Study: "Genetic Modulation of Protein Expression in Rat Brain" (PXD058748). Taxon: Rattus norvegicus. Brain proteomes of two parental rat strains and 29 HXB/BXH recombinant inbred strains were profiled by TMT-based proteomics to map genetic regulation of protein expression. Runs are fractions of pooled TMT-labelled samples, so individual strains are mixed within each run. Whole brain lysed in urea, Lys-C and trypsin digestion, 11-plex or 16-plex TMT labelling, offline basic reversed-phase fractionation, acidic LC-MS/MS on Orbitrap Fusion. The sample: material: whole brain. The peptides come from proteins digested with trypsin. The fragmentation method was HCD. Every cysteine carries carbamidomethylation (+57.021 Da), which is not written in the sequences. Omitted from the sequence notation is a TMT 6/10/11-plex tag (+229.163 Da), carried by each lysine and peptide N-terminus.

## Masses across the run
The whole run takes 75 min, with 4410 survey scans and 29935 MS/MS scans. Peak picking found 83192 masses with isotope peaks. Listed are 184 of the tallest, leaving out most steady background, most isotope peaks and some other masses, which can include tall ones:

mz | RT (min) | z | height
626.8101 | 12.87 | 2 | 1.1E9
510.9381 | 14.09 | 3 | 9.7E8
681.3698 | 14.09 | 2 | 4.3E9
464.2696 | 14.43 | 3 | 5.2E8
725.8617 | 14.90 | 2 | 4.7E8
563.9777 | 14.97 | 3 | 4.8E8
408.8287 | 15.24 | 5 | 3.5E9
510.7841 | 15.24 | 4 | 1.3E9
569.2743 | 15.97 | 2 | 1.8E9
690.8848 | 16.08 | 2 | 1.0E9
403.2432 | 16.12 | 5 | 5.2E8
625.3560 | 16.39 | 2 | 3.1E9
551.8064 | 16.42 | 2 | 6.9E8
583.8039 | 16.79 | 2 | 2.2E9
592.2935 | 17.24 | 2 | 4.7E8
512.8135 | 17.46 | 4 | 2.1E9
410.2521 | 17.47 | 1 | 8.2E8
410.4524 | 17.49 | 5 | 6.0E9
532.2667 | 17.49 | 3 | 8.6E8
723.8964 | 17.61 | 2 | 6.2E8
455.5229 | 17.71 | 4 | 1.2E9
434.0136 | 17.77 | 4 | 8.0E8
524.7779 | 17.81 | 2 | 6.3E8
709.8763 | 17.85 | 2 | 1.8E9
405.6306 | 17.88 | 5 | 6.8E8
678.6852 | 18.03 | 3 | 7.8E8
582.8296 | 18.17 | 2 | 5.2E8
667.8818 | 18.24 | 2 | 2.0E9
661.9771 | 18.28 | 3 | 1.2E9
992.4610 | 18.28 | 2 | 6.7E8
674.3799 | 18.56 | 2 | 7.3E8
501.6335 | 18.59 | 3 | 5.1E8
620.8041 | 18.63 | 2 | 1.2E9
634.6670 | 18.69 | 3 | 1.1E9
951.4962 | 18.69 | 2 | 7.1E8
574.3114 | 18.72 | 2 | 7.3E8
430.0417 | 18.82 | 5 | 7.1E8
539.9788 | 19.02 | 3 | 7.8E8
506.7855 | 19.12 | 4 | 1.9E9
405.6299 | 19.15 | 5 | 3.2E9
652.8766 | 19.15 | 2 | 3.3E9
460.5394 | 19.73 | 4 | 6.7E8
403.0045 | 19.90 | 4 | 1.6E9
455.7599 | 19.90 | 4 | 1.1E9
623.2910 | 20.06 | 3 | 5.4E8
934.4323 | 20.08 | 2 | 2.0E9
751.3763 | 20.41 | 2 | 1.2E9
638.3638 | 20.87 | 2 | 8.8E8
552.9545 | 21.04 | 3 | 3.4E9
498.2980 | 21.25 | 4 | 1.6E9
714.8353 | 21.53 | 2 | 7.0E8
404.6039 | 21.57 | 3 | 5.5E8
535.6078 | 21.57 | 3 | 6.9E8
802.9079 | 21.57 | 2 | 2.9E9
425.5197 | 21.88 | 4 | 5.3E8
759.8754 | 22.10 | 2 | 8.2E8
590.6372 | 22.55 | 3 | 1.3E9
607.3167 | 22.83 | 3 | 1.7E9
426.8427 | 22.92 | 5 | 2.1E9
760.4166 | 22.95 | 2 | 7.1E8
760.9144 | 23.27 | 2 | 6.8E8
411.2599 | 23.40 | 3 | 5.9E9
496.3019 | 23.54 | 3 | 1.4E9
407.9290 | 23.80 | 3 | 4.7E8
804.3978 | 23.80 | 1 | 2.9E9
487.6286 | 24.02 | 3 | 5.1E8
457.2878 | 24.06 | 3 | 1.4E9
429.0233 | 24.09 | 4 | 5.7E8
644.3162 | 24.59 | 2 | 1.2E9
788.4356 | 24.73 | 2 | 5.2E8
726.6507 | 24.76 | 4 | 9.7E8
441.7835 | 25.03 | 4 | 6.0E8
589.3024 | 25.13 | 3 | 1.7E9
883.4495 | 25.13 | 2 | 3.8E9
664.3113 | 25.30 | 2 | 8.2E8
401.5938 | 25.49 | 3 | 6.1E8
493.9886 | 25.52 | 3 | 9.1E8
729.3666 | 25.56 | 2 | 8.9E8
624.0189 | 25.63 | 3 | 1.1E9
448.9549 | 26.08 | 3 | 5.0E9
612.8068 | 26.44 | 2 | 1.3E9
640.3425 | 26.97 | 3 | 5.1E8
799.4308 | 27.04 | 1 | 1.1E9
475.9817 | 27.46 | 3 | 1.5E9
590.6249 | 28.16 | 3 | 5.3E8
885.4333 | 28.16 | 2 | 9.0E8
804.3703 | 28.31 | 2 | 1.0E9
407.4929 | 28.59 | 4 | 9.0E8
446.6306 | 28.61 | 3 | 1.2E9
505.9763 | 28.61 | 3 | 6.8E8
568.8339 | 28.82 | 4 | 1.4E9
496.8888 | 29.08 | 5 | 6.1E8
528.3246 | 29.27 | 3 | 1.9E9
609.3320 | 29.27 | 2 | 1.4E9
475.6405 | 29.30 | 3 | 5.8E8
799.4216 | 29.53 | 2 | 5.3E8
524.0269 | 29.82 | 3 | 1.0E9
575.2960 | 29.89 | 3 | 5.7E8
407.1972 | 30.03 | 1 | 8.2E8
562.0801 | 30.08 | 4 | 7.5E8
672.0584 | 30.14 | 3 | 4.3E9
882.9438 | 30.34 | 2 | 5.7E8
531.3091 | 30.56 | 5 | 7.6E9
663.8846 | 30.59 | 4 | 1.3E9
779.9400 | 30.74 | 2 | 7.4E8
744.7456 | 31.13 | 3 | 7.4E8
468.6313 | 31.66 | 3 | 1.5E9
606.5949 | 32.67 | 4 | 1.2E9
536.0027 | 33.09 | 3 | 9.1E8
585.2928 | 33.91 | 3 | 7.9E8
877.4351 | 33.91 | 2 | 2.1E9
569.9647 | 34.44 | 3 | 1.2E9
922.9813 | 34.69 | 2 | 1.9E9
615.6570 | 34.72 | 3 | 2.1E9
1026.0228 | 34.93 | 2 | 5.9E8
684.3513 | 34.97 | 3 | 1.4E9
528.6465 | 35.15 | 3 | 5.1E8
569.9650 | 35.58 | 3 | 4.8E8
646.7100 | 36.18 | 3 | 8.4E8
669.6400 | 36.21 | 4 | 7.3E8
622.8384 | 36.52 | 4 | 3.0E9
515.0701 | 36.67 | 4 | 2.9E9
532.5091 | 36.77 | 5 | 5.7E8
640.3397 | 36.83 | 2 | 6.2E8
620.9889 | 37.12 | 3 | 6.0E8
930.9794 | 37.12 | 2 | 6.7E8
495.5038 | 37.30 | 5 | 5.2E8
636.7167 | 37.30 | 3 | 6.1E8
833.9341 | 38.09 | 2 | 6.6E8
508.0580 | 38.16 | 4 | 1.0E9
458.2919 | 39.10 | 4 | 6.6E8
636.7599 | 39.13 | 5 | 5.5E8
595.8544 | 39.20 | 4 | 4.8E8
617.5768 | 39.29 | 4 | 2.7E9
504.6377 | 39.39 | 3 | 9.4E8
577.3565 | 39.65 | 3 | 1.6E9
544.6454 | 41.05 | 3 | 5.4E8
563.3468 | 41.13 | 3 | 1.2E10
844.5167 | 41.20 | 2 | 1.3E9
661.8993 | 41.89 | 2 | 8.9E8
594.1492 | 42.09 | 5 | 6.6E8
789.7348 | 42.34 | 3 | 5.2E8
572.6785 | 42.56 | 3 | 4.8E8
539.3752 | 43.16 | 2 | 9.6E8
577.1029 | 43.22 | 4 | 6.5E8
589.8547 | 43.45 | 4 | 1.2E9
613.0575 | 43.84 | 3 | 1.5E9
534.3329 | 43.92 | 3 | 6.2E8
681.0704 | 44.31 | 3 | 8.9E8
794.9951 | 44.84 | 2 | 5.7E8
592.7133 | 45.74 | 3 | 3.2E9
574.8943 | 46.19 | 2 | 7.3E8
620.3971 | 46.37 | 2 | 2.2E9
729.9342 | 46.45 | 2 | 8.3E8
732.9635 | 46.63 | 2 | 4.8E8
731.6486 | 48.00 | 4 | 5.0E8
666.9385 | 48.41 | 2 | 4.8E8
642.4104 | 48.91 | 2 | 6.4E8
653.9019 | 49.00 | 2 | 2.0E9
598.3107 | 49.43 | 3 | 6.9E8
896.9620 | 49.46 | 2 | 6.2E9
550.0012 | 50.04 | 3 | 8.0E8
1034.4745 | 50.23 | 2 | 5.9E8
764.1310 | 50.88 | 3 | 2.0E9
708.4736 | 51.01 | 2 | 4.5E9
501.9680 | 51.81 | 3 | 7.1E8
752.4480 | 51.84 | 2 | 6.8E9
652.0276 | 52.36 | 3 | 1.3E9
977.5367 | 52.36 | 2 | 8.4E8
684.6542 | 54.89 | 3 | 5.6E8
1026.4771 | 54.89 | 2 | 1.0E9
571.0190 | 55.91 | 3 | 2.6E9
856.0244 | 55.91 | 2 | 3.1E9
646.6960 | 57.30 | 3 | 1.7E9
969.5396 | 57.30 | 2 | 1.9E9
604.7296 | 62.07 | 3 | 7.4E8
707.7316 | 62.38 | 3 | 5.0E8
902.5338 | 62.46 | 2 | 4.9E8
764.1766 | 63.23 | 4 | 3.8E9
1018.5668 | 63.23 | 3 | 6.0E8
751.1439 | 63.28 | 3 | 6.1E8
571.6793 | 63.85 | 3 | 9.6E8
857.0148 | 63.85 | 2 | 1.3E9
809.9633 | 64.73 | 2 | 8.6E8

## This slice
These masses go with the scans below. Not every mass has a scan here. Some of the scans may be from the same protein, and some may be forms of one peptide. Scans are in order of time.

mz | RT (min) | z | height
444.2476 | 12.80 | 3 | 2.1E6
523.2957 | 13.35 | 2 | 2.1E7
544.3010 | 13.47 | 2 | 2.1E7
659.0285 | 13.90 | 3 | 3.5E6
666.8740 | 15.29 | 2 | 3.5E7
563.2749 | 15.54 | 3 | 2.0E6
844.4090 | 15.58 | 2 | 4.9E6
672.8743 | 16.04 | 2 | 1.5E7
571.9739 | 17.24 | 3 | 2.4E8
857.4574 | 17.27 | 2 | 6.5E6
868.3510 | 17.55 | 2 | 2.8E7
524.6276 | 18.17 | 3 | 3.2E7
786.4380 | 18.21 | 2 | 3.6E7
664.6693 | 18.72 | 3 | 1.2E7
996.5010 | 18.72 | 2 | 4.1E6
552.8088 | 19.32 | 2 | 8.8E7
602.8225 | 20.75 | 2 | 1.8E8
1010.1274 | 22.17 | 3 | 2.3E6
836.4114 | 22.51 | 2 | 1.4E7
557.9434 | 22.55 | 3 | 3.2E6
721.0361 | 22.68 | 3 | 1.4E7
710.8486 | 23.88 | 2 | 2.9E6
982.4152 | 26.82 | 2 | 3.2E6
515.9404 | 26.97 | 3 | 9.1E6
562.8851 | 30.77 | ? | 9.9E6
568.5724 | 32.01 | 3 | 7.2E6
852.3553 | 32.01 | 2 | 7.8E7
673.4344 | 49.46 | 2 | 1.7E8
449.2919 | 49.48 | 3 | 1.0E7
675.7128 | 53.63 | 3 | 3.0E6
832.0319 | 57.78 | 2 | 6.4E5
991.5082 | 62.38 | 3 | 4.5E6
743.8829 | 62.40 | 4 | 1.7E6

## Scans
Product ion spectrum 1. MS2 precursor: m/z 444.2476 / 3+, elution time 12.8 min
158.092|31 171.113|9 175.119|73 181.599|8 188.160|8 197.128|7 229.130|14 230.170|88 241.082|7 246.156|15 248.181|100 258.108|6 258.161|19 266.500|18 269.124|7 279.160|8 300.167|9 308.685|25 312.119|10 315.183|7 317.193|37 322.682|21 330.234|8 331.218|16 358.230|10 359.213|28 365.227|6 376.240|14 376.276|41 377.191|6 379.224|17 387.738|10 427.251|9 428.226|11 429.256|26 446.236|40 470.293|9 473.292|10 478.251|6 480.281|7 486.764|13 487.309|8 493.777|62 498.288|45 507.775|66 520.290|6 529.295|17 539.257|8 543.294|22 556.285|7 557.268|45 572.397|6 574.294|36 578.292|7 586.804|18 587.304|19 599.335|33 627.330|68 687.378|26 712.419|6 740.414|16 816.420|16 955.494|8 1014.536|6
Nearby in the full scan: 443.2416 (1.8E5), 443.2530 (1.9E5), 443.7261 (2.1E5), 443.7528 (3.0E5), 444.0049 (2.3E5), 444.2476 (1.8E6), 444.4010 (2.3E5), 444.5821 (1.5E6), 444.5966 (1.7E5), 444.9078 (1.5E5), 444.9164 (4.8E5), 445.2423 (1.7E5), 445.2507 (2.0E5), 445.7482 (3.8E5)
Best hit: ERELQEAAR, secure, 99%
From: Drebrin-like protein (Dbnl, Q9JHL4)
Labelled peaks: y1-NH3+ = 158.092, y1+ = 175.119, y2-NH3+ = 229.130, cleaved tag = 230.170, y2+ = 246.156, int QE = 258.108, b2++ = 258.161, y3-NH3+ = 300.167, y3+ = 317.193, b3++ = 322.682, a1+ = 331.218, b1+ = 359.213, b4++ = 379.224, y4-H2O+ = 428.226, y4+ = 446.236, y8-NH3++ = 478.251, y8++ = 486.764, b2-NH3+ = 498.288, b6++ = 507.775, b7++ = 543.294, y5-H2O+ = 556.285, y5-NH3+ = 557.268, y5+ = 574.294, b3-NH3+ = 627.330, y6+ = 687.378, b4-NH3+ = 740.414, y7+ = 816.420, y8-NH3+ = 955.494, b6+ = 1014.536

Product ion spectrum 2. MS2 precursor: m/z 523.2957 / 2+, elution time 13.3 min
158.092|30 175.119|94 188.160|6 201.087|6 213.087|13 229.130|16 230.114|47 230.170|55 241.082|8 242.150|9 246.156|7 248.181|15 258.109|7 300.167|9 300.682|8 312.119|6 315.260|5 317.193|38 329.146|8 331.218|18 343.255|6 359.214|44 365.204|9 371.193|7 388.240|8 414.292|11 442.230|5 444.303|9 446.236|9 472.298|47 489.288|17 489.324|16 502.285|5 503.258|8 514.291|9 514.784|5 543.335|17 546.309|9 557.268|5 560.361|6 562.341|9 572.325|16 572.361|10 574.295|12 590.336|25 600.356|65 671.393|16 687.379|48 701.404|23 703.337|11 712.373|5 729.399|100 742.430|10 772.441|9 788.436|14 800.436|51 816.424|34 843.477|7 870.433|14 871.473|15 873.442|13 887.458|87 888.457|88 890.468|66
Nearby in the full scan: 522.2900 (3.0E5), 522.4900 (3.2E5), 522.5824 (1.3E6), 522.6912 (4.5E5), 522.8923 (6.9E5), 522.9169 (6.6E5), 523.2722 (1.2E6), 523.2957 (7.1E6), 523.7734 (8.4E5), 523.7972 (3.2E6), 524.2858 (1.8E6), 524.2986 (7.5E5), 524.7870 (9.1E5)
Relative to scan 1, the neutral mass is about 285.14 Da lighter. Shared peaks include that scan's b1+, y1+, y2+, y3+, y4+, y5+ and y6+. Shifted by that mass: scan 1's b6+ to 729.399 (b4+ here).
Best hit: ELQEAAR, secure, 98%
From: Drebrin-like protein (Dbnl, Q9JHL4) (or a close relative)
Labelled peaks: y1-NH3+ = 158.092, y1+ = 175.119, int EA = 201.087, y2-NH3+ = 229.130, int QE-CO = 230.114, cleaved tag = 230.170, int LQ = 242.150, y2+ = 246.156, int QE = 258.109, y3-NH3+ = 300.167, y3+ = 317.193, int QEA = 329.146, a1+ = 331.218, b1+ = 359.214, int LQE = 371.193, int LQEA = 442.230, a2+ = 444.303, y4+ = 446.236, b2+ = 472.298, precursor-H2O++ = 514.291, precursor-NH3++ = 514.784, y5-NH3+ = 557.268, a3+ = 572.361, y5+ = 574.295, b3+ = 600.356, y6+ = 687.379, a4+ = 701.404, b4-NH3+ = 712.373, b4+ = 729.399, a5+ = 772.441, b5+ = 800.436, a6+ = 843.477, b6+ = 871.473

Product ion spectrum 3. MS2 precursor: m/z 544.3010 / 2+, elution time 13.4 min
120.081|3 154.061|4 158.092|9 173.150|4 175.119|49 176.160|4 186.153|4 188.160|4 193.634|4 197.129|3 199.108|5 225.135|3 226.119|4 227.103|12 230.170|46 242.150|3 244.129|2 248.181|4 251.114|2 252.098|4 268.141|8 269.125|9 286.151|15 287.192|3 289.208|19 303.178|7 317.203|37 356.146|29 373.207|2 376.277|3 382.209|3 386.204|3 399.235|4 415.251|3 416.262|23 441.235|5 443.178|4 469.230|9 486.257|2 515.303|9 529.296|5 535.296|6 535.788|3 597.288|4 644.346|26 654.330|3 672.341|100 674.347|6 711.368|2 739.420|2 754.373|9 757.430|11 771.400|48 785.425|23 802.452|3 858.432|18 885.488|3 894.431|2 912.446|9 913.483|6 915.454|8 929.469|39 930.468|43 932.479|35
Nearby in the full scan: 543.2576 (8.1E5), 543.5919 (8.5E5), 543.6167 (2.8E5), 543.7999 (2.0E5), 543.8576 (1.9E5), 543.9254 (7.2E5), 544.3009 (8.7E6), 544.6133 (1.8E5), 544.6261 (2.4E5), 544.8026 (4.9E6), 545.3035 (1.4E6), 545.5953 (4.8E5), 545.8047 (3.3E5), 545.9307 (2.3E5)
Best hit: SPEEIQR, probable, 95%
From: 3-mercaptopyruvate sulfurtransferase (Mpst, P97532) (or a close relative)
Labelled peaks: y1-NH3+ = 158.092, y1+ = 175.119, int PE-CO = 199.108, int PE = 227.103, cleaved tag = 230.170, int IQ = 242.150, y2-NH3+ = 286.151, a1+ = 289.208, y2+ = 303.178, b1+ = 317.203, int PEE = 356.146, y6++ = 386.204, y3-NH3+ = 399.235, y3+ = 416.262, int PEEI = 469.230, a3+ = 515.303, precursor-H2O++ = 535.296, precursor-NH3++ = 535.788, int PEEIQ = 597.288, a4+ = 644.346, b4-H2O+ = 654.330, b4+ = 672.341, y5+ = 674.347, y6-NH3+ = 754.373, a5+ = 757.430, y6+ = 771.400, b5+ = 785.425, a6+ = 885.488, b6+ = 913.483

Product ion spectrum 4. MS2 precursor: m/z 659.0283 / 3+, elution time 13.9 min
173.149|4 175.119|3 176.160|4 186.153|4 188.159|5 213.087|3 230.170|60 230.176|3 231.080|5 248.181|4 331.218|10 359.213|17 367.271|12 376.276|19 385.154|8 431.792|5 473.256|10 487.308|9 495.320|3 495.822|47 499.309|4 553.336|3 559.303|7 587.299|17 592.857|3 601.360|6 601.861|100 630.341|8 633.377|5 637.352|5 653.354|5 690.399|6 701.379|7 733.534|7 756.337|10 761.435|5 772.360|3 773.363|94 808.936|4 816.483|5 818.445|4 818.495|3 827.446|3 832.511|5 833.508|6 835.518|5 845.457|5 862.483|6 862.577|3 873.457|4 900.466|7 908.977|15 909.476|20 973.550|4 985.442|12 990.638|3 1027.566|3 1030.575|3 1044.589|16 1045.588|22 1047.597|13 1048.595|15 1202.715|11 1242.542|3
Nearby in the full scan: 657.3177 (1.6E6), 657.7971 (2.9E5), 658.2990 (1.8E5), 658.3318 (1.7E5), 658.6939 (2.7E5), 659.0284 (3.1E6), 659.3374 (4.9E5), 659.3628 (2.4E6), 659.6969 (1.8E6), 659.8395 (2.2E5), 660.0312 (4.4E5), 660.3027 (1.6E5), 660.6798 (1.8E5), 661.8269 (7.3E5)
Best hit: ENNADPDQEKK, secure, 99%
From: Kinesin-like protein KIF21A (Kif21a, D3ZCG2)
Labelled peaks: int DP = 213.087, cleaved tag = 230.170, a1+ = 331.218, b1+ = 359.213, y2++ = 367.271, y1+ = 376.276, y3++ = 431.792, b2+ = 473.256, y4-NH3++ = 487.308, y4++ = 495.822, y5++ = 553.336, a3+ = 559.303, b3+ = 587.299, y6-H2O++ = 592.857, y6++ = 601.861, precursor-NH3+++ = 653.354, y2+ = 733.534, b5-NH3+ = 756.337, b5+ = 773.363, y10++ = 808.936, int PDQEK = 827.446, y3+ = 862.577, b7+ = 985.442, y4+ = 990.638, y6+ = 1202.715, b9+ = 1242.542

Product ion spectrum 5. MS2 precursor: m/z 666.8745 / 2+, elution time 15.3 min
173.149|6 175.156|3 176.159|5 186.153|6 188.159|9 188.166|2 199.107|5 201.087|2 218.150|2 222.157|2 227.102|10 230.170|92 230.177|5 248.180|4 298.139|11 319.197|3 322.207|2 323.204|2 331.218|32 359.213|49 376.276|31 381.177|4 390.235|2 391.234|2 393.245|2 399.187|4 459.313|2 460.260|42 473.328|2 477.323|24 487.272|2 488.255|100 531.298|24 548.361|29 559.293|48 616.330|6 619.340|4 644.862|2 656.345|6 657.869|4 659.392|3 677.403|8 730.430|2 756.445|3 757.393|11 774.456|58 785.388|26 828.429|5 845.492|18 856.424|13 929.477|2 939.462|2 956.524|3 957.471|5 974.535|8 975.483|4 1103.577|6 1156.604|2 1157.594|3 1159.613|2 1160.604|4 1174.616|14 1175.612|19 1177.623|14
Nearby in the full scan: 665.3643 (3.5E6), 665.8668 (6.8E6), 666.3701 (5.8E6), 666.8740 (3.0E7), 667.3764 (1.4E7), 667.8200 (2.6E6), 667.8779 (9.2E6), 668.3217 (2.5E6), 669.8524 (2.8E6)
Best hit: EEAPEATK, secure, 99%
From: Microtubule-associated protein 1B (Map1b, P15205)
Labelled peaks: int PE-CO = 199.107, int EA = 201.087, int PE = 227.102, cleaved tag = 230.170, int EAP = 298.139, a1+ = 331.218, b1+ = 359.213, y1+ = 376.276, int PEAT = 399.187, y2-H2O+ = 459.313, a2+ = 460.260, y2+ = 477.323, b2+ = 488.255, a3+ = 531.298, y3+ = 548.361, b3+ = 559.293, b4+ = 656.345, precursor-H2O++ = 657.869, y4-H2O+ = 659.392, y4+ = 677.403, y5-H2O+ = 756.445, a5+ = 757.393, y5+ = 774.456, b5+ = 785.388, a6+ = 828.429, y6+ = 845.492, b6+ = 856.424, a7+ = 929.477, b7-H2O+ = 939.462, y7-H2O+ = 956.524, b7+ = 957.471, y7+ = 974.535

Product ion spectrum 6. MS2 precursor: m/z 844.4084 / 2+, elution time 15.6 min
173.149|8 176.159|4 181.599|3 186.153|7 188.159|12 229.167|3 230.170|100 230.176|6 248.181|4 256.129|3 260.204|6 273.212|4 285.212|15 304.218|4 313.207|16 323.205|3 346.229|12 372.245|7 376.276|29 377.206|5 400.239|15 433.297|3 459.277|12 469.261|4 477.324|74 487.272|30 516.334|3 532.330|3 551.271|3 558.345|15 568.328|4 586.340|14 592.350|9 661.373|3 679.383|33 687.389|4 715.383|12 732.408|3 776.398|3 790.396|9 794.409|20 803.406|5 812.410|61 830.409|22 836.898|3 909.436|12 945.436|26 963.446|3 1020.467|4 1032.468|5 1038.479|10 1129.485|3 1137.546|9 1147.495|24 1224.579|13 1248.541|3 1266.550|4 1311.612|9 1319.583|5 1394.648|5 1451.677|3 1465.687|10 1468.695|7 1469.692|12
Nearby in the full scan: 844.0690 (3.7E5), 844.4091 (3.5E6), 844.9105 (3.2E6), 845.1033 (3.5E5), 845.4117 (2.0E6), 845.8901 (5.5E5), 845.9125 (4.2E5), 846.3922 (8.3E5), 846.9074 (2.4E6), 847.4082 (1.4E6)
Best hit: M[Oxidation]SSVEDDSDTK, secure, 99%
From: Scaffold attachment factor B1 (Safb, O88453)
Labelled peaks: cleaved tag = 230.170, y1+ = 376.276, b1+ = 377.206, b2-CH4SO+ = 400.239, y2+ = 477.324, b3-CH4SO+ = 487.272, b3+ = 551.271, b4-CH4SO+ = 586.340, y3+ = 592.350, y4-H2O+ = 661.373, y4+ = 679.383, b5-CH4SO+ = 715.383, y5-H2O+ = 776.398, y5+ = 794.409, precursor-CH4SO++ = 812.410, b6-CH4SO+ = 830.409, y6+ = 909.436, b7-CH4SO+ = 945.436, y7-H2O+ = 1020.467, b8-CH4SO+ = 1032.468, y7+ = 1038.479, y8+ = 1137.546, b9-CH4SO+ = 1147.495, y9+ = 1224.579, b10-CH4SO+ = 1248.541, y10+ = 1311.612

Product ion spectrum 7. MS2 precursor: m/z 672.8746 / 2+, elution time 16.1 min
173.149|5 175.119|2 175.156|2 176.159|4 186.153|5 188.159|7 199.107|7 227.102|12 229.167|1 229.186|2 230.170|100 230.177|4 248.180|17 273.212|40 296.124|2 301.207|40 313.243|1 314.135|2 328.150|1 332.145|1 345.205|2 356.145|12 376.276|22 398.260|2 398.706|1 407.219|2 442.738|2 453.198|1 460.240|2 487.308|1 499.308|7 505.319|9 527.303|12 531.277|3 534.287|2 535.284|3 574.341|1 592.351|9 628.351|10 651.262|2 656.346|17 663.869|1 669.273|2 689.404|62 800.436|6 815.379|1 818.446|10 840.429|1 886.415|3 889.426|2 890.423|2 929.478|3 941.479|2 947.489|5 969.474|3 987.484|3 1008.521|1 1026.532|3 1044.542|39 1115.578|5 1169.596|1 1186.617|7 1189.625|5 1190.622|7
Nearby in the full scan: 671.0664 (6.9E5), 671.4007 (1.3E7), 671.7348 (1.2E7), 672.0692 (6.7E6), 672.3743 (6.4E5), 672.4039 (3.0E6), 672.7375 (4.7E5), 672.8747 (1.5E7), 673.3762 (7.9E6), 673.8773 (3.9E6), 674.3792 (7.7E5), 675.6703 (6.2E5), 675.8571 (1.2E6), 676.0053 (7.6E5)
Best hit: APEEPSEK, secure, 99%
From: DDB1- and CUL4-associated factor 6 (Dcaf6, A0A8I5ZQH9)
Labelled peaks: int PE-CO = 199.107, int PE = 227.102, cleaved tag = 230.170, a1+ = 273.212, int EPS-H2O = 296.124, b1+ = 301.207, int EPS = 314.135, y4++ = 345.205, int PEE = 356.145, y1+ = 376.276, b2+ = 398.260, int PEEP = 453.198, y2-H2O+ = 487.308, a3+ = 499.308, y2+ = 505.319, b3+ = 527.303, y3-H2O+ = 574.341, y3+ = 592.351, a4+ = 628.351, b4+ = 656.346, precursor-H2O++ = 663.869, int PEEPSE = 669.273, y4+ = 689.404, y5-H2O+ = 800.436, y5+ = 818.446, b6+ = 840.429, y6-H2O+ = 929.478, a7+ = 941.479, y6+ = 947.489, b7+ = 969.474, y7-H2O+ = 1026.532, y7+ = 1044.542

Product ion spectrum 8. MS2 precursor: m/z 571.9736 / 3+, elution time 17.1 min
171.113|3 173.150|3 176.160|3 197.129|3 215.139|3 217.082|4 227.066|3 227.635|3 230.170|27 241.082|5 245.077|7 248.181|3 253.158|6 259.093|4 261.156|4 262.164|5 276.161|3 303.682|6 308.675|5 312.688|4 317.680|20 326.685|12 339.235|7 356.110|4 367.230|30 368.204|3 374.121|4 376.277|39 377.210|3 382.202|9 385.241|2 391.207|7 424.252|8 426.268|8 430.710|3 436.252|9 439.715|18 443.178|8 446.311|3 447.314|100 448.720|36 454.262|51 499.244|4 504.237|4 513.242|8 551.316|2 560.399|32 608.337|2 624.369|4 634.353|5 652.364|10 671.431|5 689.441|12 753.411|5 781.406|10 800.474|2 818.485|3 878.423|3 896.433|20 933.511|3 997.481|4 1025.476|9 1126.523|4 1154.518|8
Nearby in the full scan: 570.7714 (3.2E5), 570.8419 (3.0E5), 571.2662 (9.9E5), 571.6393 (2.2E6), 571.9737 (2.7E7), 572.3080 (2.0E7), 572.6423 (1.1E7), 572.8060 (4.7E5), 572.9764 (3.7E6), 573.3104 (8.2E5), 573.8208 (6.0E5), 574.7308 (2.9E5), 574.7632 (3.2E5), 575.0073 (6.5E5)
Best hit: HSPTEDEEIAK, secure, 99%
From: Microtubule-associated protein 1B (Map1b, P15205)
Labelled peaks: int ED-CO = 217.082, int ED-H2O = 227.066, b2++ = 227.635, cleaved tag = 230.170, int EE-H2O = 241.082, int ED = 245.077, int EE = 259.093, b3++ = 276.161, b4-H2O++ = 317.680, b4++ = 326.685, a1+ = 339.235, int EDE-H2O = 356.110, b1+ = 367.230, int EDE = 374.121, y1+ = 376.277, b5-H2O++ = 382.202, b5++ = 391.207, a2+ = 426.268, b2-H2O+ = 436.252, b6-H2O++ = 439.715, int PTED = 443.178, y2+ = 447.314, b6++ = 448.720, b2+ = 454.262, b7-H2O++ = 504.237, b7++ = 513.242, b3+ = 551.316, y3+ = 560.399, a4+ = 624.369, b4-H2O+ = 634.353, b4+ = 652.364, y4-H2O+ = 671.431, y4+ = 689.441, a5+ = 753.411, b5+ = 781.406, y5-H2O+ = 800.474, y5+ = 818.485, b6-H2O+ = 878.423, b6+ = 896.433, y6+ = 933.511, a7+ = 997.481, b7+ = 1025.476, a8+ = 1126.523, b8+ = 1154.518

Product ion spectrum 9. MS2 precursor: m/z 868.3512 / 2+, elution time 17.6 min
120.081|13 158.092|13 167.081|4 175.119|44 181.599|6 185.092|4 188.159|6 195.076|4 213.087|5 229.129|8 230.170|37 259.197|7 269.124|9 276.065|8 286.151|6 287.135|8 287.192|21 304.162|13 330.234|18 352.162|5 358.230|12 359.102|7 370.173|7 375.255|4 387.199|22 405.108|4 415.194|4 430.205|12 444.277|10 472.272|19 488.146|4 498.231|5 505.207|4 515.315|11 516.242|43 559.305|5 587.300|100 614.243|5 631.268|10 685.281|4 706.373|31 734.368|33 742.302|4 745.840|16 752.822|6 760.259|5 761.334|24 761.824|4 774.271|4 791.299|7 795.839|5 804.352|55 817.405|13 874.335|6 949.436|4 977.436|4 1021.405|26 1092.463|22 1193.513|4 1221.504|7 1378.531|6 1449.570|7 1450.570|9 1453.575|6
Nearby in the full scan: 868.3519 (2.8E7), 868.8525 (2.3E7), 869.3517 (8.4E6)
Best hit: GANDFM[Oxidation]CDEM[Oxidation]ER, secure, 99%
From: T-complex protein 1 subunit alpha (Tcp1, P28480)
Labelled peaks: imm(F) = 120.081, y1-NH3+ = 158.092, y1+ = 175.119, cleaved tag = 230.170, a1+ = 259.197, y2-H2O+ = 286.151, y2-NH3+ = 287.135, b1+ = 287.192, y2+ = 304.162, a2+ = 330.234, b2+ = 358.230, y3-CH4SO+ = 387.199, int CDE = 405.108, a3+ = 444.277, b3+ = 472.272, y4-CH4SO+ = 516.242, a4+ = 559.305, b4+ = 587.300, y5-CH4SO+ = 631.268, a5+ = 706.373, b5+ = 734.368, y6-CH4SO+ = 791.299, b6-CH4SO+ = 817.405, b7-CH4SO+ = 977.436, b8-CH4SO+ = 1092.463, b9-CH4SO+ = 1221.504

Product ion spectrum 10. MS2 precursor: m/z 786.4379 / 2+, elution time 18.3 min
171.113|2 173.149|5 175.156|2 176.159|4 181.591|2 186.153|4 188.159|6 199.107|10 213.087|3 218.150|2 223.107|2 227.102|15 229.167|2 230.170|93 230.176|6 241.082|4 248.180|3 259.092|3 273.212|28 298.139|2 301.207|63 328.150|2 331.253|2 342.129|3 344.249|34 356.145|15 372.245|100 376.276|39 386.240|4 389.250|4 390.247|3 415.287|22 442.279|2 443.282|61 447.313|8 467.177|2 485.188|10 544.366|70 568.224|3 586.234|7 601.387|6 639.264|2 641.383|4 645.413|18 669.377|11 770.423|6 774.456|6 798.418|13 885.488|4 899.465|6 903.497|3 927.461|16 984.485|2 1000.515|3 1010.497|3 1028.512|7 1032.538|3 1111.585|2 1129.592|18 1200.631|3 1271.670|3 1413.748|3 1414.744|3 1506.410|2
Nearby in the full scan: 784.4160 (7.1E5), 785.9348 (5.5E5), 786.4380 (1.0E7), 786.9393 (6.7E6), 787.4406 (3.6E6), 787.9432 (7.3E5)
Best hit: AAAPEEETPAK, secure, 99%
From: Neurofilament heavy polypeptide (Nefh, P16884)
Labelled peaks: int TP-CO = 171.113, int TP = 199.107, int PE = 227.102, cleaved tag = 230.170, int EE-H2O = 241.082, int EE = 259.092, a1+ = 273.212, int APE = 298.139, b1+ = 301.207, int ETP = 328.150, a2+ = 344.249, int PEE = 356.145, b2+ = 372.245, y1+ = 376.276, a3+ = 415.287, b3+ = 443.282, y2+ = 447.313, int PEEE = 485.188, y3+ = 544.366, int PEEET = 586.234, a5+ = 641.383, y4+ = 645.413, b5+ = 669.377, a6+ = 770.423, y5+ = 774.456, b6+ = 798.418, y6-H2O+ = 885.488, a7+ = 899.465, y6+ = 903.497, b7+ = 927.461, a8+ = 1000.515, b8-H2O+ = 1010.497, b8+ = 1028.512, y7+ = 1032.538, y8-H2O+ = 1111.585, y8+ = 1129.592, y9+ = 1200.631, y10+ = 1271.670

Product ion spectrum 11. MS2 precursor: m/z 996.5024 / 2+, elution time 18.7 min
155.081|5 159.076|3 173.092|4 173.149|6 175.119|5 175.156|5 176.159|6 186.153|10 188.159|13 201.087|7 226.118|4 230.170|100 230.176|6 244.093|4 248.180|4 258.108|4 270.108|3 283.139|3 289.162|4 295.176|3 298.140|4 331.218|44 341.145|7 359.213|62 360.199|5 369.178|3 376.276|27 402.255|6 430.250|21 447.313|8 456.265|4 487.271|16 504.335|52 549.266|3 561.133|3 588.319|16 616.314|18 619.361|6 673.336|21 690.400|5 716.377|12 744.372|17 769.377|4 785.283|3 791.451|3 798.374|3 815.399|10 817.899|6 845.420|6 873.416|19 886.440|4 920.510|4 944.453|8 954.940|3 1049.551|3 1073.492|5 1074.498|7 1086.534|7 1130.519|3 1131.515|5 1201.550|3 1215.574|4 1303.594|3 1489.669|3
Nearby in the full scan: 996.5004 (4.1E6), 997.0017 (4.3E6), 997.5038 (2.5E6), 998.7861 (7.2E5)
Best hit: EAGEGAEAEGATADGAK, secure, 99%
From: Myristoylated alanine-rich C-kinase substrate (Marcks, P30009)
Labelled peaks: int AT-H2O = 155.081, int AT = 173.092, int AE = 201.087, cleaved tag = 230.170, int GEG = 244.093, int AGE = 258.108, a1+ = 331.218, b1+ = 359.213, y1+ = 376.276, a2+ = 402.255, b2+ = 430.250, y2+ = 447.313, b3+ = 487.271, y3+ = 504.335, a4+ = 588.319, b4+ = 616.314, y4+ = 619.361, b5+ = 673.336, y5+ = 690.400, a6+ = 716.377, b6+ = 744.372, y6+ = 791.451, a7+ = 845.420, b7+ = 873.416, b8+ = 944.453, b9+ = 1073.492, b10+ = 1130.519, b11+ = 1201.550

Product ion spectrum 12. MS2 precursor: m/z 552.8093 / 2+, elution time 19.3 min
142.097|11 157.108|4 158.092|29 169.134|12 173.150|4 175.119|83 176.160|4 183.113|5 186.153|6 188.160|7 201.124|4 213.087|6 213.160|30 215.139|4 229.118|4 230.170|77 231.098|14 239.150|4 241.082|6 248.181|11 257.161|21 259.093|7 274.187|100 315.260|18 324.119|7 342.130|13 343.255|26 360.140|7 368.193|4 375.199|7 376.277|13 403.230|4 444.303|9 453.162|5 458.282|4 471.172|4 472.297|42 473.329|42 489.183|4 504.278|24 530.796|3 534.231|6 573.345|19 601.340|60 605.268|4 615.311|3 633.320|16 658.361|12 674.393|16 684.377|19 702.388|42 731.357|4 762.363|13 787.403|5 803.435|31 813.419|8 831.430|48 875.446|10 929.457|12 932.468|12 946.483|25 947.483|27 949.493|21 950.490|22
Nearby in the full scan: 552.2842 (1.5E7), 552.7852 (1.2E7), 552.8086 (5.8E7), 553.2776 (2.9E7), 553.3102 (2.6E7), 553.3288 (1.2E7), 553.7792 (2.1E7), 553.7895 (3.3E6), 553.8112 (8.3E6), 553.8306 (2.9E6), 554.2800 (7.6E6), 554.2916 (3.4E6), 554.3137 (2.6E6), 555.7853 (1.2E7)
Best hit: LEETEVR, secure, 99%
From: Cell cycle and apoptosis regulator 2 (Ccar2, F1LM55)
Labelled peaks: y1-H2O+ = 157.108, y1-NH3+ = 158.092, y1+ = 175.119, int EV-CO = 201.124, int ET-H2O = 213.087, int EV = 229.118, cleaved tag = 230.170, int ET = 231.098, int EE-H2O = 241.082, y2-NH3+ = 257.161, int EE = 259.093, y2+ = 274.187, a1+ = 315.260, int EET-H2O = 342.130, b1+ = 343.255, int EET = 360.140, y3+ = 403.230, a2+ = 444.303, b2+ = 472.297, int EETE = 489.183, y4+ = 504.278, a3+ = 573.345, b3+ = 601.340, y5-H2O+ = 615.311, y5+ = 633.320, a4+ = 674.393, b4-H2O+ = 684.377, b4+ = 702.388, y6+ = 762.363, a5+ = 803.435, b5-H2O+ = 813.419, b5+ = 831.430

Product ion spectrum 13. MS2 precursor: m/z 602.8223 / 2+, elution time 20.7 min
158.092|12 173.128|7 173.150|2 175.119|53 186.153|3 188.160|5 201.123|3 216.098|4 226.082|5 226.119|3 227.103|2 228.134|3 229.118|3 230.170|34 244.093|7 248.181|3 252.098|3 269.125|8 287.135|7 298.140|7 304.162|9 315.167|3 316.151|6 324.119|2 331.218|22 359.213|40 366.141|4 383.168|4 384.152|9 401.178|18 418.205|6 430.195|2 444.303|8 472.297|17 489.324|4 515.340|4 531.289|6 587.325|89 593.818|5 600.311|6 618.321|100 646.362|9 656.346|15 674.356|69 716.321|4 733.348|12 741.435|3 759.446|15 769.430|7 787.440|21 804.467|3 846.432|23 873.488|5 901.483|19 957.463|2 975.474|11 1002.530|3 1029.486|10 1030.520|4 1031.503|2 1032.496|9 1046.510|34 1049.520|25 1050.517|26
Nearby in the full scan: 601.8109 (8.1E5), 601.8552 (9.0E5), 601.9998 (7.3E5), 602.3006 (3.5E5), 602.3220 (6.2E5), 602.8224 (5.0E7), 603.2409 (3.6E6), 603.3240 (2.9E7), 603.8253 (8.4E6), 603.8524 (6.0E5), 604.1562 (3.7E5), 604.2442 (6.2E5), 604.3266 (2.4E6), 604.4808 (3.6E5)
Best hit: EIDSLNER, secure, 99%
From: WD repeat-containing protein 37 (Wdr37, A0ABK0LE87)
Labelled peaks: y1-NH3+ = 158.092, int SL-CO = 173.128, y1+ = 175.119, int SL = 201.123, int NE-CO = 216.098, int NE-H2O = 226.082, int LN = 228.134, int ID = 229.118, cleaved tag = 230.170, int NE = 244.093, y2-NH3+ = 287.135, int IDS-H2O = 298.140, y2+ = 304.162, int SLN = 315.167, int IDS = 316.151, a1+ = 331.218, b1+ = 359.213, y3-NH3+ = 401.178, y3+ = 418.205, int DSLN = 430.195, a2+ = 444.303, b2+ = 472.297, y4+ = 531.289, b3+ = 587.325, precursor-H2O++ = 593.818, y5-H2O+ = 600.311, y5+ = 618.321, a4+ = 646.362, b4-H2O+ = 656.346, b4+ = 674.356, y6-NH3+ = 716.321, y6+ = 733.348, a5+ = 759.446, b5-H2O+ = 769.430, b5+ = 787.440, y7+ = 846.432, a6+ = 873.488, b6+ = 901.483, a7+ = 1002.530, b7+ = 1030.520

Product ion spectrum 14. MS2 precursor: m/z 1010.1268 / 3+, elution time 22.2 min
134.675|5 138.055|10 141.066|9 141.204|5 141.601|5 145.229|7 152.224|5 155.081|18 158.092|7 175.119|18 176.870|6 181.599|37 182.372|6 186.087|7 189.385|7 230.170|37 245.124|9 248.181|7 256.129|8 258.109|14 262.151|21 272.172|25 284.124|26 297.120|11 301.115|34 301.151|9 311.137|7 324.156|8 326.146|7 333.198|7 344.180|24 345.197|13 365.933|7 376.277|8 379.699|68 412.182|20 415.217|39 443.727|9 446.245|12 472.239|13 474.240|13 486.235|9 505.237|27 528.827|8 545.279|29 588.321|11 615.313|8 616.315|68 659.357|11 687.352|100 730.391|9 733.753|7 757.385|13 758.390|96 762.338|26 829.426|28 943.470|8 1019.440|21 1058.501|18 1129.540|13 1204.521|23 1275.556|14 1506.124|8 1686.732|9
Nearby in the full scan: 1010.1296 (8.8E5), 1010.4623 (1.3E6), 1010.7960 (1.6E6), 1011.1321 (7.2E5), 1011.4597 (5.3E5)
Best hit: DEAAAAAGGDAAAAPGEQAGGAGAEGAEGGESR, secure, 99%
From: Myristoylated alanine-rich C-kinase substrate (Marcks, P30009)
Labelled peaks: int PG = 155.081, y1-NH3+ = 158.092, y1+ = 175.119, int AGG = 186.087, cleaved tag = 230.170, y2-NH3+ = 245.124, int EQ = 258.109, y2+ = 262.151, int PGE = 284.124, int AGGD = 301.115, b1+ = 345.197, int PGEQ = 412.182, a2+ = 446.245, b2+ = 474.240, y5+ = 505.237, b3+ = 545.279, a4+ = 588.321, b4+ = 616.315, a5+ = 659.357, b5+ = 687.352, a6+ = 730.391, b6+ = 758.390, y8+ = 762.338, b7+ = 829.426, b9+ = 943.470, y11+ = 1019.440, b10+ = 1058.501, b11+ = 1129.540, y14+ = 1204.521, y15+ = 1275.556, y19+ = 1686.732

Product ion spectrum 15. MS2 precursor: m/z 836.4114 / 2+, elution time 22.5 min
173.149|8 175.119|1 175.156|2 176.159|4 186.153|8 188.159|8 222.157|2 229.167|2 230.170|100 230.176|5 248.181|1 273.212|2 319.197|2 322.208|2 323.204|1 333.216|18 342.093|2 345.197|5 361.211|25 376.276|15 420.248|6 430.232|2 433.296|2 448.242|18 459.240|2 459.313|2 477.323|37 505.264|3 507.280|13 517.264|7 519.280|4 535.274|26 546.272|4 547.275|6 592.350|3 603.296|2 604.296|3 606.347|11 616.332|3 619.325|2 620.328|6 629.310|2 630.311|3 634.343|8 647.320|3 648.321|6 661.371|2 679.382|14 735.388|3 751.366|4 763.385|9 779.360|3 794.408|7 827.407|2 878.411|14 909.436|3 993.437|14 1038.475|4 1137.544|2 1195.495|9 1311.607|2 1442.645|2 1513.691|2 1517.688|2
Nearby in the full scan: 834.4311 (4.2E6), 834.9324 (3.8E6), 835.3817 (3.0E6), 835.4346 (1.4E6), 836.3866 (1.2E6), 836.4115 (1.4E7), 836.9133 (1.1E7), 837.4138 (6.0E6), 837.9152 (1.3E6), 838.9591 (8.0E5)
Relative to scan 6, the neutral mass is about 15.99 Da lighter. Shared peaks include scan 6's y2+, y3+, y4+, y5+, y6+, y7+, y8+ and y10+. Shifted by that mass: scan 6's b1+ to 361.211, b3+ to 535.274.
Best hit: MSSVEDDSDTK, secure, 99%
From: Scaffold attachment factor B1 (Safb, O88453)
Labelled peaks: cleaved tag = 230.170, a1+ = 333.216, b1+ = 361.211, y1+ = 376.276, a2+ = 420.248, b2-H2O+ = 430.232, b2+ = 448.242, y2-H2O+ = 459.313, y2+ = 477.323, a3+ = 507.280, b3-H2O+ = 517.264, b3+ = 535.274, y3+ = 592.350, a4+ = 606.347, b4-H2O+ = 616.332, b4+ = 634.343, y4-H2O+ = 661.371, y4+ = 679.382, a5+ = 735.388, b5+ = 763.385, y5+ = 794.408, precursor-H2O++ = 827.407, b6+ = 878.411, y6+ = 909.436, b7+ = 993.437, y7+ = 1038.475, y8+ = 1137.544, b9+ = 1195.495, y10+ = 1311.607

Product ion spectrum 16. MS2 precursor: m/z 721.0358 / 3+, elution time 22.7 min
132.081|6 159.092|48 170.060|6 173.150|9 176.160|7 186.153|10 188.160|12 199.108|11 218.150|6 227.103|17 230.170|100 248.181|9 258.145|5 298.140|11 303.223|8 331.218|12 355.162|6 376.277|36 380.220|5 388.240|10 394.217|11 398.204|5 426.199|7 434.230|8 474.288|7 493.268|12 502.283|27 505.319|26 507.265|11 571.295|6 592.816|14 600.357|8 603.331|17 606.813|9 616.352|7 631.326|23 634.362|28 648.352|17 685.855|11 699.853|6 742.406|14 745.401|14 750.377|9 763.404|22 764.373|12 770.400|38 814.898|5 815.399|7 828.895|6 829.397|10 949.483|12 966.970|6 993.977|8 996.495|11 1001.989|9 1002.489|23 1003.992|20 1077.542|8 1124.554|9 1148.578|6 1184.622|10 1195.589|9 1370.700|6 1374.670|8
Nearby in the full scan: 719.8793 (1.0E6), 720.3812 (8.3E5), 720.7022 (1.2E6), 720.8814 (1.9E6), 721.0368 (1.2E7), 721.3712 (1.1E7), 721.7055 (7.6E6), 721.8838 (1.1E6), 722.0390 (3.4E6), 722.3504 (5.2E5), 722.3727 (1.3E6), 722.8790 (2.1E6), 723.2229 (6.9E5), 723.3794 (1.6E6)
Best hit: TGNERPEAGAWEEEK, secure, 99%
From: Ras and Rab interactor 1 (Rin1, M0R999)
Labelled peaks: imm(W) = 159.092, int PE-CO = 199.108, int PE = 227.103, cleaved tag = 230.170, int PEA = 298.140, a1+ = 303.223, b1+ = 331.218, int PEAG = 355.162, y1+ = 376.277, b2+ = 388.240, b5++ = 394.217, int PEAGA = 426.199, b6-NH3++ = 434.230, a3+ = 474.288, b3+ = 502.283, y2+ = 505.319, b7++ = 507.265, b9++ = 571.295, a4+ = 603.331, b10++ = 606.813, y3-H2O+ = 616.352, b4+ = 631.326, y3+ = 634.362, b11++ = 699.853, y4-H2O+ = 745.401, y4+ = 763.404, b12++ = 764.373, b5-NH3+ = 770.400, b13++ = 828.895, b13++ M+1 = 829.397, y5+ = 949.483, b7-NH3+ = 996.495, y7+ = 1077.542, b9-NH3+ = 1124.554, y8+ = 1148.578, b10-NH3+ = 1195.589, y10+ = 1374.670

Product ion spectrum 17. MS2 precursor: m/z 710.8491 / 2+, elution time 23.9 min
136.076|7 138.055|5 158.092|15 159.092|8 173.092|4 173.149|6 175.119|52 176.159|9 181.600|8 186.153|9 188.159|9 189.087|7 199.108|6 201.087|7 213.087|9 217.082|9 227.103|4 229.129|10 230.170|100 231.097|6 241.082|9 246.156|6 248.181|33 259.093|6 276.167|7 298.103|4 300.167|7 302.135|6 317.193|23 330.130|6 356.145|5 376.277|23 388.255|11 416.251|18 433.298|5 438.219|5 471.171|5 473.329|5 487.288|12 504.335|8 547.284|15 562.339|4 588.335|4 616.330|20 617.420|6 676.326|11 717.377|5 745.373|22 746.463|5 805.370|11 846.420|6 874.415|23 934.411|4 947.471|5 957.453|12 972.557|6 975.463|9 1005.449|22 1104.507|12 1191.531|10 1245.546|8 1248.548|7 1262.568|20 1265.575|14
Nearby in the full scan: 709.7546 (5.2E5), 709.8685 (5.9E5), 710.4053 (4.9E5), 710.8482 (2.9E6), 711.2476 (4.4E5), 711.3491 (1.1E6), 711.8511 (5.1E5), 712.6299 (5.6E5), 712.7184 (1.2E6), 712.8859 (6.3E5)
Best hit: WAEEETEAAR, secure, 99%
From: Nephrocystin 1 (Nphp1, A0ABK0LIM9)
Labelled peaks: y1-NH3+ = 158.092, imm(W) = 159.092, int AE-CO = 173.092, y1+ = 175.119, int AE = 201.087, int ET-H2O = 213.087, y2-NH3+ = 229.129, cleaved tag = 230.170, int ET = 231.097, int EE-H2O = 241.082, y2+ = 246.156, int EE = 259.093, y3-NH3+ = 300.167, int TEA = 302.135, y3+ = 317.193, int AEE = 330.130, a1+ = 388.255, b1+ = 416.251, b2+ = 487.288, y5+ = 547.284, a3+ = 588.335, b3+ = 616.330, y6+ = 676.326, a4+ = 717.377, b4+ = 745.373, y7+ = 805.370, a5+ = 846.420, b5+ = 874.415, y8+ = 934.411, a6+ = 947.471, b6-H2O+ = 957.453, b6+ = 975.463, y9+ = 1005.449, b7+ = 1104.507

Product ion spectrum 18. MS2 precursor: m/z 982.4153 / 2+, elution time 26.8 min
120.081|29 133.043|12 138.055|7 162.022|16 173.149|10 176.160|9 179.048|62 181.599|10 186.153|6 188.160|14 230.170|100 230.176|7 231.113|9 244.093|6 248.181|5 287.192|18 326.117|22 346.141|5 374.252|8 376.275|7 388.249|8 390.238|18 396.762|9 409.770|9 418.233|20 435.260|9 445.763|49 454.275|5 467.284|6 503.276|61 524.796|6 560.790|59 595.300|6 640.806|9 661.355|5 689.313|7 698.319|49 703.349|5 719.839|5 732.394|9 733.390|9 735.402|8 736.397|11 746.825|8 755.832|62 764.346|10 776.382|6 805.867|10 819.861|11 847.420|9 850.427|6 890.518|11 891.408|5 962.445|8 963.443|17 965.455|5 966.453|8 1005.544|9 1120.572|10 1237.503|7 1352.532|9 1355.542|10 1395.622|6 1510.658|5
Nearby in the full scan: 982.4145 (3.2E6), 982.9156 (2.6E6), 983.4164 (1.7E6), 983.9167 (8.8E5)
Best hit: GMKDDDCDDQFC, secure, 99%
From: Beta-arrestin-2 (Arrb2, P29067)
Labelled peaks: imm(F) = 120.081, imm(C(cam)) = 133.043, y1+ = 179.048, cleaved tag = 230.170, int DQ = 244.093, b1+ = 287.192, y2+ = 326.117, a2+ = 390.238, b2+ = 418.233, b6++ = 560.790, b7++ = 640.806, b8-H2O++ = 689.313, b8++ = 698.319, int KDDD = 703.349, b9-H2O++ = 746.825, b9++ = 755.832, b10++ = 819.861, b4+ = 890.518, b5+ = 1005.544, b6+ = 1120.572, b8+ = 1395.622, b9+ = 1510.658

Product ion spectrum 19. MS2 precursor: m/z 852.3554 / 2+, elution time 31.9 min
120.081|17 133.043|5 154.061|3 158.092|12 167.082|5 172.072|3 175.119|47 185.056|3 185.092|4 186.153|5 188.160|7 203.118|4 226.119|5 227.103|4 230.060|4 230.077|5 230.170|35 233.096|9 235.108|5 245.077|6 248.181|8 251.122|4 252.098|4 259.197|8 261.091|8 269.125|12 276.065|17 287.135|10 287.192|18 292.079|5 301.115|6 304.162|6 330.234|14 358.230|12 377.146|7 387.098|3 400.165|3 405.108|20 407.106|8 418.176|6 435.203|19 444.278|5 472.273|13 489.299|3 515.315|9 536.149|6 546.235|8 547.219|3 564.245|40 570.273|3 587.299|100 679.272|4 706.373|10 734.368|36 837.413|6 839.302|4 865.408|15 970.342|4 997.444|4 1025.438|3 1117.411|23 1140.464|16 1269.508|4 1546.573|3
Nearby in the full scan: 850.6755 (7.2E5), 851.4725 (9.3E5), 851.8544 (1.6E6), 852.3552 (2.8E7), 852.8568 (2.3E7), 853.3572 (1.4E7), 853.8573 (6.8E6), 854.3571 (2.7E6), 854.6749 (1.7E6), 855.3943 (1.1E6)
Relative to scan 9, this peptide measures about 31.99 Da lighter. Shared peaks include that scan's b1+, b2+, b3+, b4+, b5+, y1+ and y2+.
Best hit: GANDFMCDEMER, secure, 99%
From: T-complex protein 1 subunit alpha (Tcp1, P28480)
Labelled peaks: imm(F) = 120.081, imm(C(cam)) = 133.043, y1-NH3+ = 158.092, y1+ = 175.119, int ND = 230.077, cleaved tag = 230.170, int EM-CO = 233.096, int DE = 245.077, a1+ = 259.197, int EM = 261.091, int CD = 276.065, y2-NH3+ = 287.135, b1+ = 287.192, int MC = 292.079, int AND = 301.115, y2+ = 304.162, a2+ = 330.234, b2+ = 358.230, int NDF = 377.146, int CDE-H2O = 387.098, int CDE = 405.108, int MCD = 407.106, y3-NH3+ = 418.176, y3+ = 435.203, a3+ = 444.278, b3+ = 472.273, int MCDE = 536.149, y4-H2O+ = 546.235, y4-NH3+ = 547.219, y4+ = 564.245, b4-NH3+ = 570.273, b4+ = 587.299, y5+ = 679.272, a5+ = 706.373, b5+ = 734.368, a6+ = 837.413, y6+ = 839.302, b6+ = 865.408, y7+ = 970.342, a7+ = 997.444, b7+ = 1025.438, y8+ = 1117.411, b8+ = 1140.464, b9+ = 1269.508

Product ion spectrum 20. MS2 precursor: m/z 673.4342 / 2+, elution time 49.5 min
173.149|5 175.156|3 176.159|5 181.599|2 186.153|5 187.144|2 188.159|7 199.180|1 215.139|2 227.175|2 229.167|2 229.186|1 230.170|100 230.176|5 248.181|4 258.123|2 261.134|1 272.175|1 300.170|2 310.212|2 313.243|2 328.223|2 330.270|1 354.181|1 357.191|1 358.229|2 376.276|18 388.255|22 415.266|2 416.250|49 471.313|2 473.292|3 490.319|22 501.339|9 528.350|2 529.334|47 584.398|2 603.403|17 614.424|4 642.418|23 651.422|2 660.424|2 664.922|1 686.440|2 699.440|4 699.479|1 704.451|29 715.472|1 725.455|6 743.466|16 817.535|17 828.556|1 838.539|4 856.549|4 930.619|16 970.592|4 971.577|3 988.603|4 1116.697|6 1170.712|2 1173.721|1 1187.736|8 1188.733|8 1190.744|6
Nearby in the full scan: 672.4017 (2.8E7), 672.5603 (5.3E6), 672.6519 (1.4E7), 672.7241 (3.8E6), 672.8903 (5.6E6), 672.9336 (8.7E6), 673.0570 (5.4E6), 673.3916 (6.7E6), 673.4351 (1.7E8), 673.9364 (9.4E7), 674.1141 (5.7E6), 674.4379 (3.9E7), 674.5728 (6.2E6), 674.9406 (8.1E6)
Best hit: WLITLNK, secure, 99%
From: Eukaryotic translation initiation factor 4E (Eif4e, P63074)
Labelled peaks: int IT-CO = 187.144, int LI-CO = 199.180, int IT = 215.139, int LI = 227.175, cleaved tag = 230.170, int LIT-H2O = 310.212, int LIT = 328.223, y1+ = 376.276, a1+ = 388.255, b1+ = 416.250, y2-NH3+ = 473.292, y2+ = 490.319, a2+ = 501.339, b2+ = 529.334, y3+ = 603.403, a3+ = 614.424, b3+ = 642.418, precursor-NH3++ = 664.922, y4-H2O+ = 686.440, y4+ = 704.451, a4+ = 715.472, b4-H2O+ = 725.455, b4+ = 743.466, y5+ = 817.535, a5+ = 828.556, b5-H2O+ = 838.539, b5+ = 856.549, y6+ = 930.619, b6+ = 970.592

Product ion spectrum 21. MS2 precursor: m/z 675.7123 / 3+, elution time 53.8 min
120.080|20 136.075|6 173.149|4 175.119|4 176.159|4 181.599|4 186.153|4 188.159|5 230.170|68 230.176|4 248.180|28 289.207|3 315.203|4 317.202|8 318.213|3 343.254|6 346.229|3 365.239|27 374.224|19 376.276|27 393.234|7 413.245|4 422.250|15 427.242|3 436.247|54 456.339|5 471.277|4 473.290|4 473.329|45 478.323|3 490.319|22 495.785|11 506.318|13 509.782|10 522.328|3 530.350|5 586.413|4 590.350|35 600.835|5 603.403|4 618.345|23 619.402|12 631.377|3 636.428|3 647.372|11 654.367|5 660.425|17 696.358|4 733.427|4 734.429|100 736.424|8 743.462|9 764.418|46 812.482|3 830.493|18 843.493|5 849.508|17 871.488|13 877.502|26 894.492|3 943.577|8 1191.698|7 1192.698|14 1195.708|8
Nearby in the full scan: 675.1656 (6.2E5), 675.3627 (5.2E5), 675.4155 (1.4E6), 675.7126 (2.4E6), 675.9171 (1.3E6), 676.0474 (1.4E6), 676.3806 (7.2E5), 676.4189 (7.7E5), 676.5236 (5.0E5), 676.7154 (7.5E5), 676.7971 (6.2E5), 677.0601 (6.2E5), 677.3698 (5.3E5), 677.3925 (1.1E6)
Best hit: YLLDHFLSM[Oxidation]GINK, secure, 99%
From: Kinesin-like protein KIF21A (Kif21a, D3ZCG2)
Labelled peaks: imm(F) = 120.080, imm(Y) = 136.075, cleaved tag = 230.170, a1+ = 365.239, y1+ = 376.276, b1+ = 393.234, b5-H2O++ = 427.242, b5++ = 436.247, y2-NH3+ = 473.290, a2+ = 478.323, y2+ = 490.319, b2+ = 506.318, b6++ = 509.782, b8-H2O++ = 600.835, y3+ = 603.403, b3+ = 619.402, y4+ = 660.425, b4+ = 734.429, y5-CH4SO+ = 743.462, y6-CH4SO+ = 830.493, a5+ = 843.493, b5+ = 871.488, y6+ = 894.492, y7-CH4SO+ = 943.577

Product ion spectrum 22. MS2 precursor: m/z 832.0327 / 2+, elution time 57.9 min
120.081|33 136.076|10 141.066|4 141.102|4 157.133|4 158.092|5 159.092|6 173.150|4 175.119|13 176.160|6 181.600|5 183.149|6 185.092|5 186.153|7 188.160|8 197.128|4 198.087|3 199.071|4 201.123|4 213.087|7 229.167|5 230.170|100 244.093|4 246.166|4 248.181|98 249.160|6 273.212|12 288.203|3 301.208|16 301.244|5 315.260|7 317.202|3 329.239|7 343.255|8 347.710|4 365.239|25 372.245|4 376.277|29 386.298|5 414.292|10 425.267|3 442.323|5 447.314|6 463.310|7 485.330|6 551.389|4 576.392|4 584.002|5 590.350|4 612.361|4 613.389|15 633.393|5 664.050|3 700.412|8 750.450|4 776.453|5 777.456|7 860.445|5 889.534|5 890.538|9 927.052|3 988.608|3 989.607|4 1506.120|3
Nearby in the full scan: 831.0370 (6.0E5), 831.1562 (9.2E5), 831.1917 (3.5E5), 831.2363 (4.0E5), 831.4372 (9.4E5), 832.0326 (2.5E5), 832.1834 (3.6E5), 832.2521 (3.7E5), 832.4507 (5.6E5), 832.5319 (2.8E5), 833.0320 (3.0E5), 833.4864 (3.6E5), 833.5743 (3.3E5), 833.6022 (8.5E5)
Best hit: ALAQYLVVLSK, secure, 99%
From: Huntingtin (Htt, P51111)
Labelled peaks: imm(Y) = 136.076, cleaved tag = 230.170, a1+ = 273.212, b1+ = 301.208, y1+ = 376.277, a2+ = 386.298, b2+ = 414.292, y2+ = 463.310, b3+ = 485.330, y3+ = 576.392, b4+ = 613.389, b5+ = 776.453, b6+ = 889.534, b7+ = 988.608

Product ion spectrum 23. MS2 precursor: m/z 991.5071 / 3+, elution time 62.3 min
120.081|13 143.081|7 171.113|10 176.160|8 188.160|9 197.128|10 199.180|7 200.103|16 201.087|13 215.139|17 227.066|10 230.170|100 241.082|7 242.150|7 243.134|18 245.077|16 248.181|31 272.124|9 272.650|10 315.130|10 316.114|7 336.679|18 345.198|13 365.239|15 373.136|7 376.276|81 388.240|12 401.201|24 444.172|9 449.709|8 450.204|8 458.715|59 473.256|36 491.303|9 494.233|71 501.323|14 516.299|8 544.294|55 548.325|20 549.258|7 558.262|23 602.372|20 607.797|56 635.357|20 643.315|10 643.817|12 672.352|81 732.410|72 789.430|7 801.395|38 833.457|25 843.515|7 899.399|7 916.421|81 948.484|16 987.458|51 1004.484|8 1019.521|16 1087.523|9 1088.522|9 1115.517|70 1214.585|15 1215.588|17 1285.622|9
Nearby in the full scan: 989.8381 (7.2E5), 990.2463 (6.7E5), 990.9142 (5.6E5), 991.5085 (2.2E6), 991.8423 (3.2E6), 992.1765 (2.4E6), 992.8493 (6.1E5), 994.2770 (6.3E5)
Best hit: DQAQEDAQVAAEILEIADTPSGDK, secure, 99%
From: Annexin A6 (Anxa6, P48037)
Labelled peaks: int AA = 143.081, int VA = 171.113, int QA = 200.103, int AE = 201.087, int EI-CO = 215.139, int ED-H2O = 227.066, cleaved tag = 230.170, int VAA = 242.150, int EI = 243.134, int ED = 245.077, int AAE = 272.124, int DAQ = 315.130, int EDA = 316.114, b1+ = 345.198, int QED = 373.136, y1+ = 376.276, int IADT = 401.201, int AQED = 444.172, b2+ = 473.256, y2+ = 491.303, a3+ = 516.299, b3+ = 544.294, y3+ = 548.325, y4+ = 635.357, b4+ = 672.352, y5+ = 732.410, b5+ = 801.395, y6+ = 833.457, b6-NH3+ = 899.399, b6+ = 916.421, y7+ = 948.484, b7+ = 987.458, y8+ = 1019.521, a8+ = 1087.523, a8+ M+1 = 1088.522, b8+ = 1115.517, b9+ = 1214.585, b9+ M+1 = 1215.588, b10+ = 1285.622

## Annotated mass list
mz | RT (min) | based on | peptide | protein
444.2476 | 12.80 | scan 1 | ERELQEAAR | Dbnl
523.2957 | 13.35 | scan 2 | ELQEAAR | Dbnl (or a close relative)
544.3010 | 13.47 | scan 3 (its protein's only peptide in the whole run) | SPEEIQR | Mpst (or a close relative) (rests on one peptide)
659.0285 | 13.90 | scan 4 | ENNADPDQEKK | Kif21a
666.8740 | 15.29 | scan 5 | EEAPEATK | Map1b
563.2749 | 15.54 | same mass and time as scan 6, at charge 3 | M[Oxidation]SSVEDDSDTK | Safb
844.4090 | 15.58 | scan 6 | M[Oxidation]SSVEDDSDTK | Safb
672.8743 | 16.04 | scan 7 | APEEPSEK | Dcaf6
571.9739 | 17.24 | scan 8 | HSPTEDEEIAK | Map1b
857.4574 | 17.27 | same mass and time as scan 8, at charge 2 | HSPTEDEEIAK | Map1b
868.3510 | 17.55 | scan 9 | GANDFM[Oxidation]CDEM[Oxidation]ER | Tcp1
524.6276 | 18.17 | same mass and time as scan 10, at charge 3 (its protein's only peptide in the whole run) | AAAPEEETPAK | Nefh (rests on one peptide)
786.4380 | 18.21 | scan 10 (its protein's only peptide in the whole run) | AAAPEEETPAK | Nefh (rests on one peptide)
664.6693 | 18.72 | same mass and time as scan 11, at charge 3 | EAGEGAEAEGATADGAK | Marcks
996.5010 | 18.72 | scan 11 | EAGEGAEAEGATADGAK | Marcks
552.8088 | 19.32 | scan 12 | LEETEVR | Ccar2
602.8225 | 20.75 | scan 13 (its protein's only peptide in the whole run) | EIDSLNER | Wdr37 (rests on one peptide)
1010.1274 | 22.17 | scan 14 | DEAAAAAGGDAAAAPGEQAGGAGAEGAEGGESR | Marcks
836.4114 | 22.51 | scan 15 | MSSVEDDSDTK | Safb
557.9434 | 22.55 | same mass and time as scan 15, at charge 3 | MSSVEDDSDTK | Safb
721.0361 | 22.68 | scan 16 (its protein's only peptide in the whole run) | TGNERPEAGAWEEEK | Rin1 (rests on one peptide)
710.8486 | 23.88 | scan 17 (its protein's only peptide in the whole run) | WAEEETEAAR | Nphp1 (rests on one peptide)
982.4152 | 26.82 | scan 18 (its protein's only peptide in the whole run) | GMKDDDCDDQFC | Arrb2 (rests on one peptide)
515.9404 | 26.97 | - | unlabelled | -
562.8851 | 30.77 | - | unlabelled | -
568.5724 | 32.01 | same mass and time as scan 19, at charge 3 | GANDFMCDEMER | Tcp1
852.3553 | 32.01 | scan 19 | GANDFMCDEMER | Tcp1
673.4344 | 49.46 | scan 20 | WLITLNK | Eif4e
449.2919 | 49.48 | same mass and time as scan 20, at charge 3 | WLITLNK | Eif4e
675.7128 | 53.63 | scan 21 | YLLDHFLSM[Oxidation]GINK | Kif21a
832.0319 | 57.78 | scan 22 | ALAQYLVVLSK | Htt
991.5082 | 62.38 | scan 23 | DQAQEDAQVAAEILEIADTPSGDK | Anxa6
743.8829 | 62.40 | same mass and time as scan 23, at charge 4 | DQAQEDAQVAAEILEIADTPSGDK | Anxa6

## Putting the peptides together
- Scans 1 and 2: 2 peptides of Drebrin-like protein (Dbnl, Q9JHL4). These scans cover residues 211-219 of its 436 residues. 1 of the peptides could also come from a close relative.
- Scans 4 and 21: 2 peptides of Kinesin-like protein KIF21A (Kif21a, D3ZCG2). These scans cover residues 576-586 and 1041-1053 of its 1672 residues.
- Scans 5 and 8: 2 peptides of Microtubule-associated protein 1B (Map1b, P15205). These scans cover residues 563-570 and 962-972 of its 2461 residues.
- Scans 11 and 14: 2 peptides of Myristoylated alanine-rich C-kinase substrate (Marcks, P30009). These scans cover residues 170-219 of its 309 residues.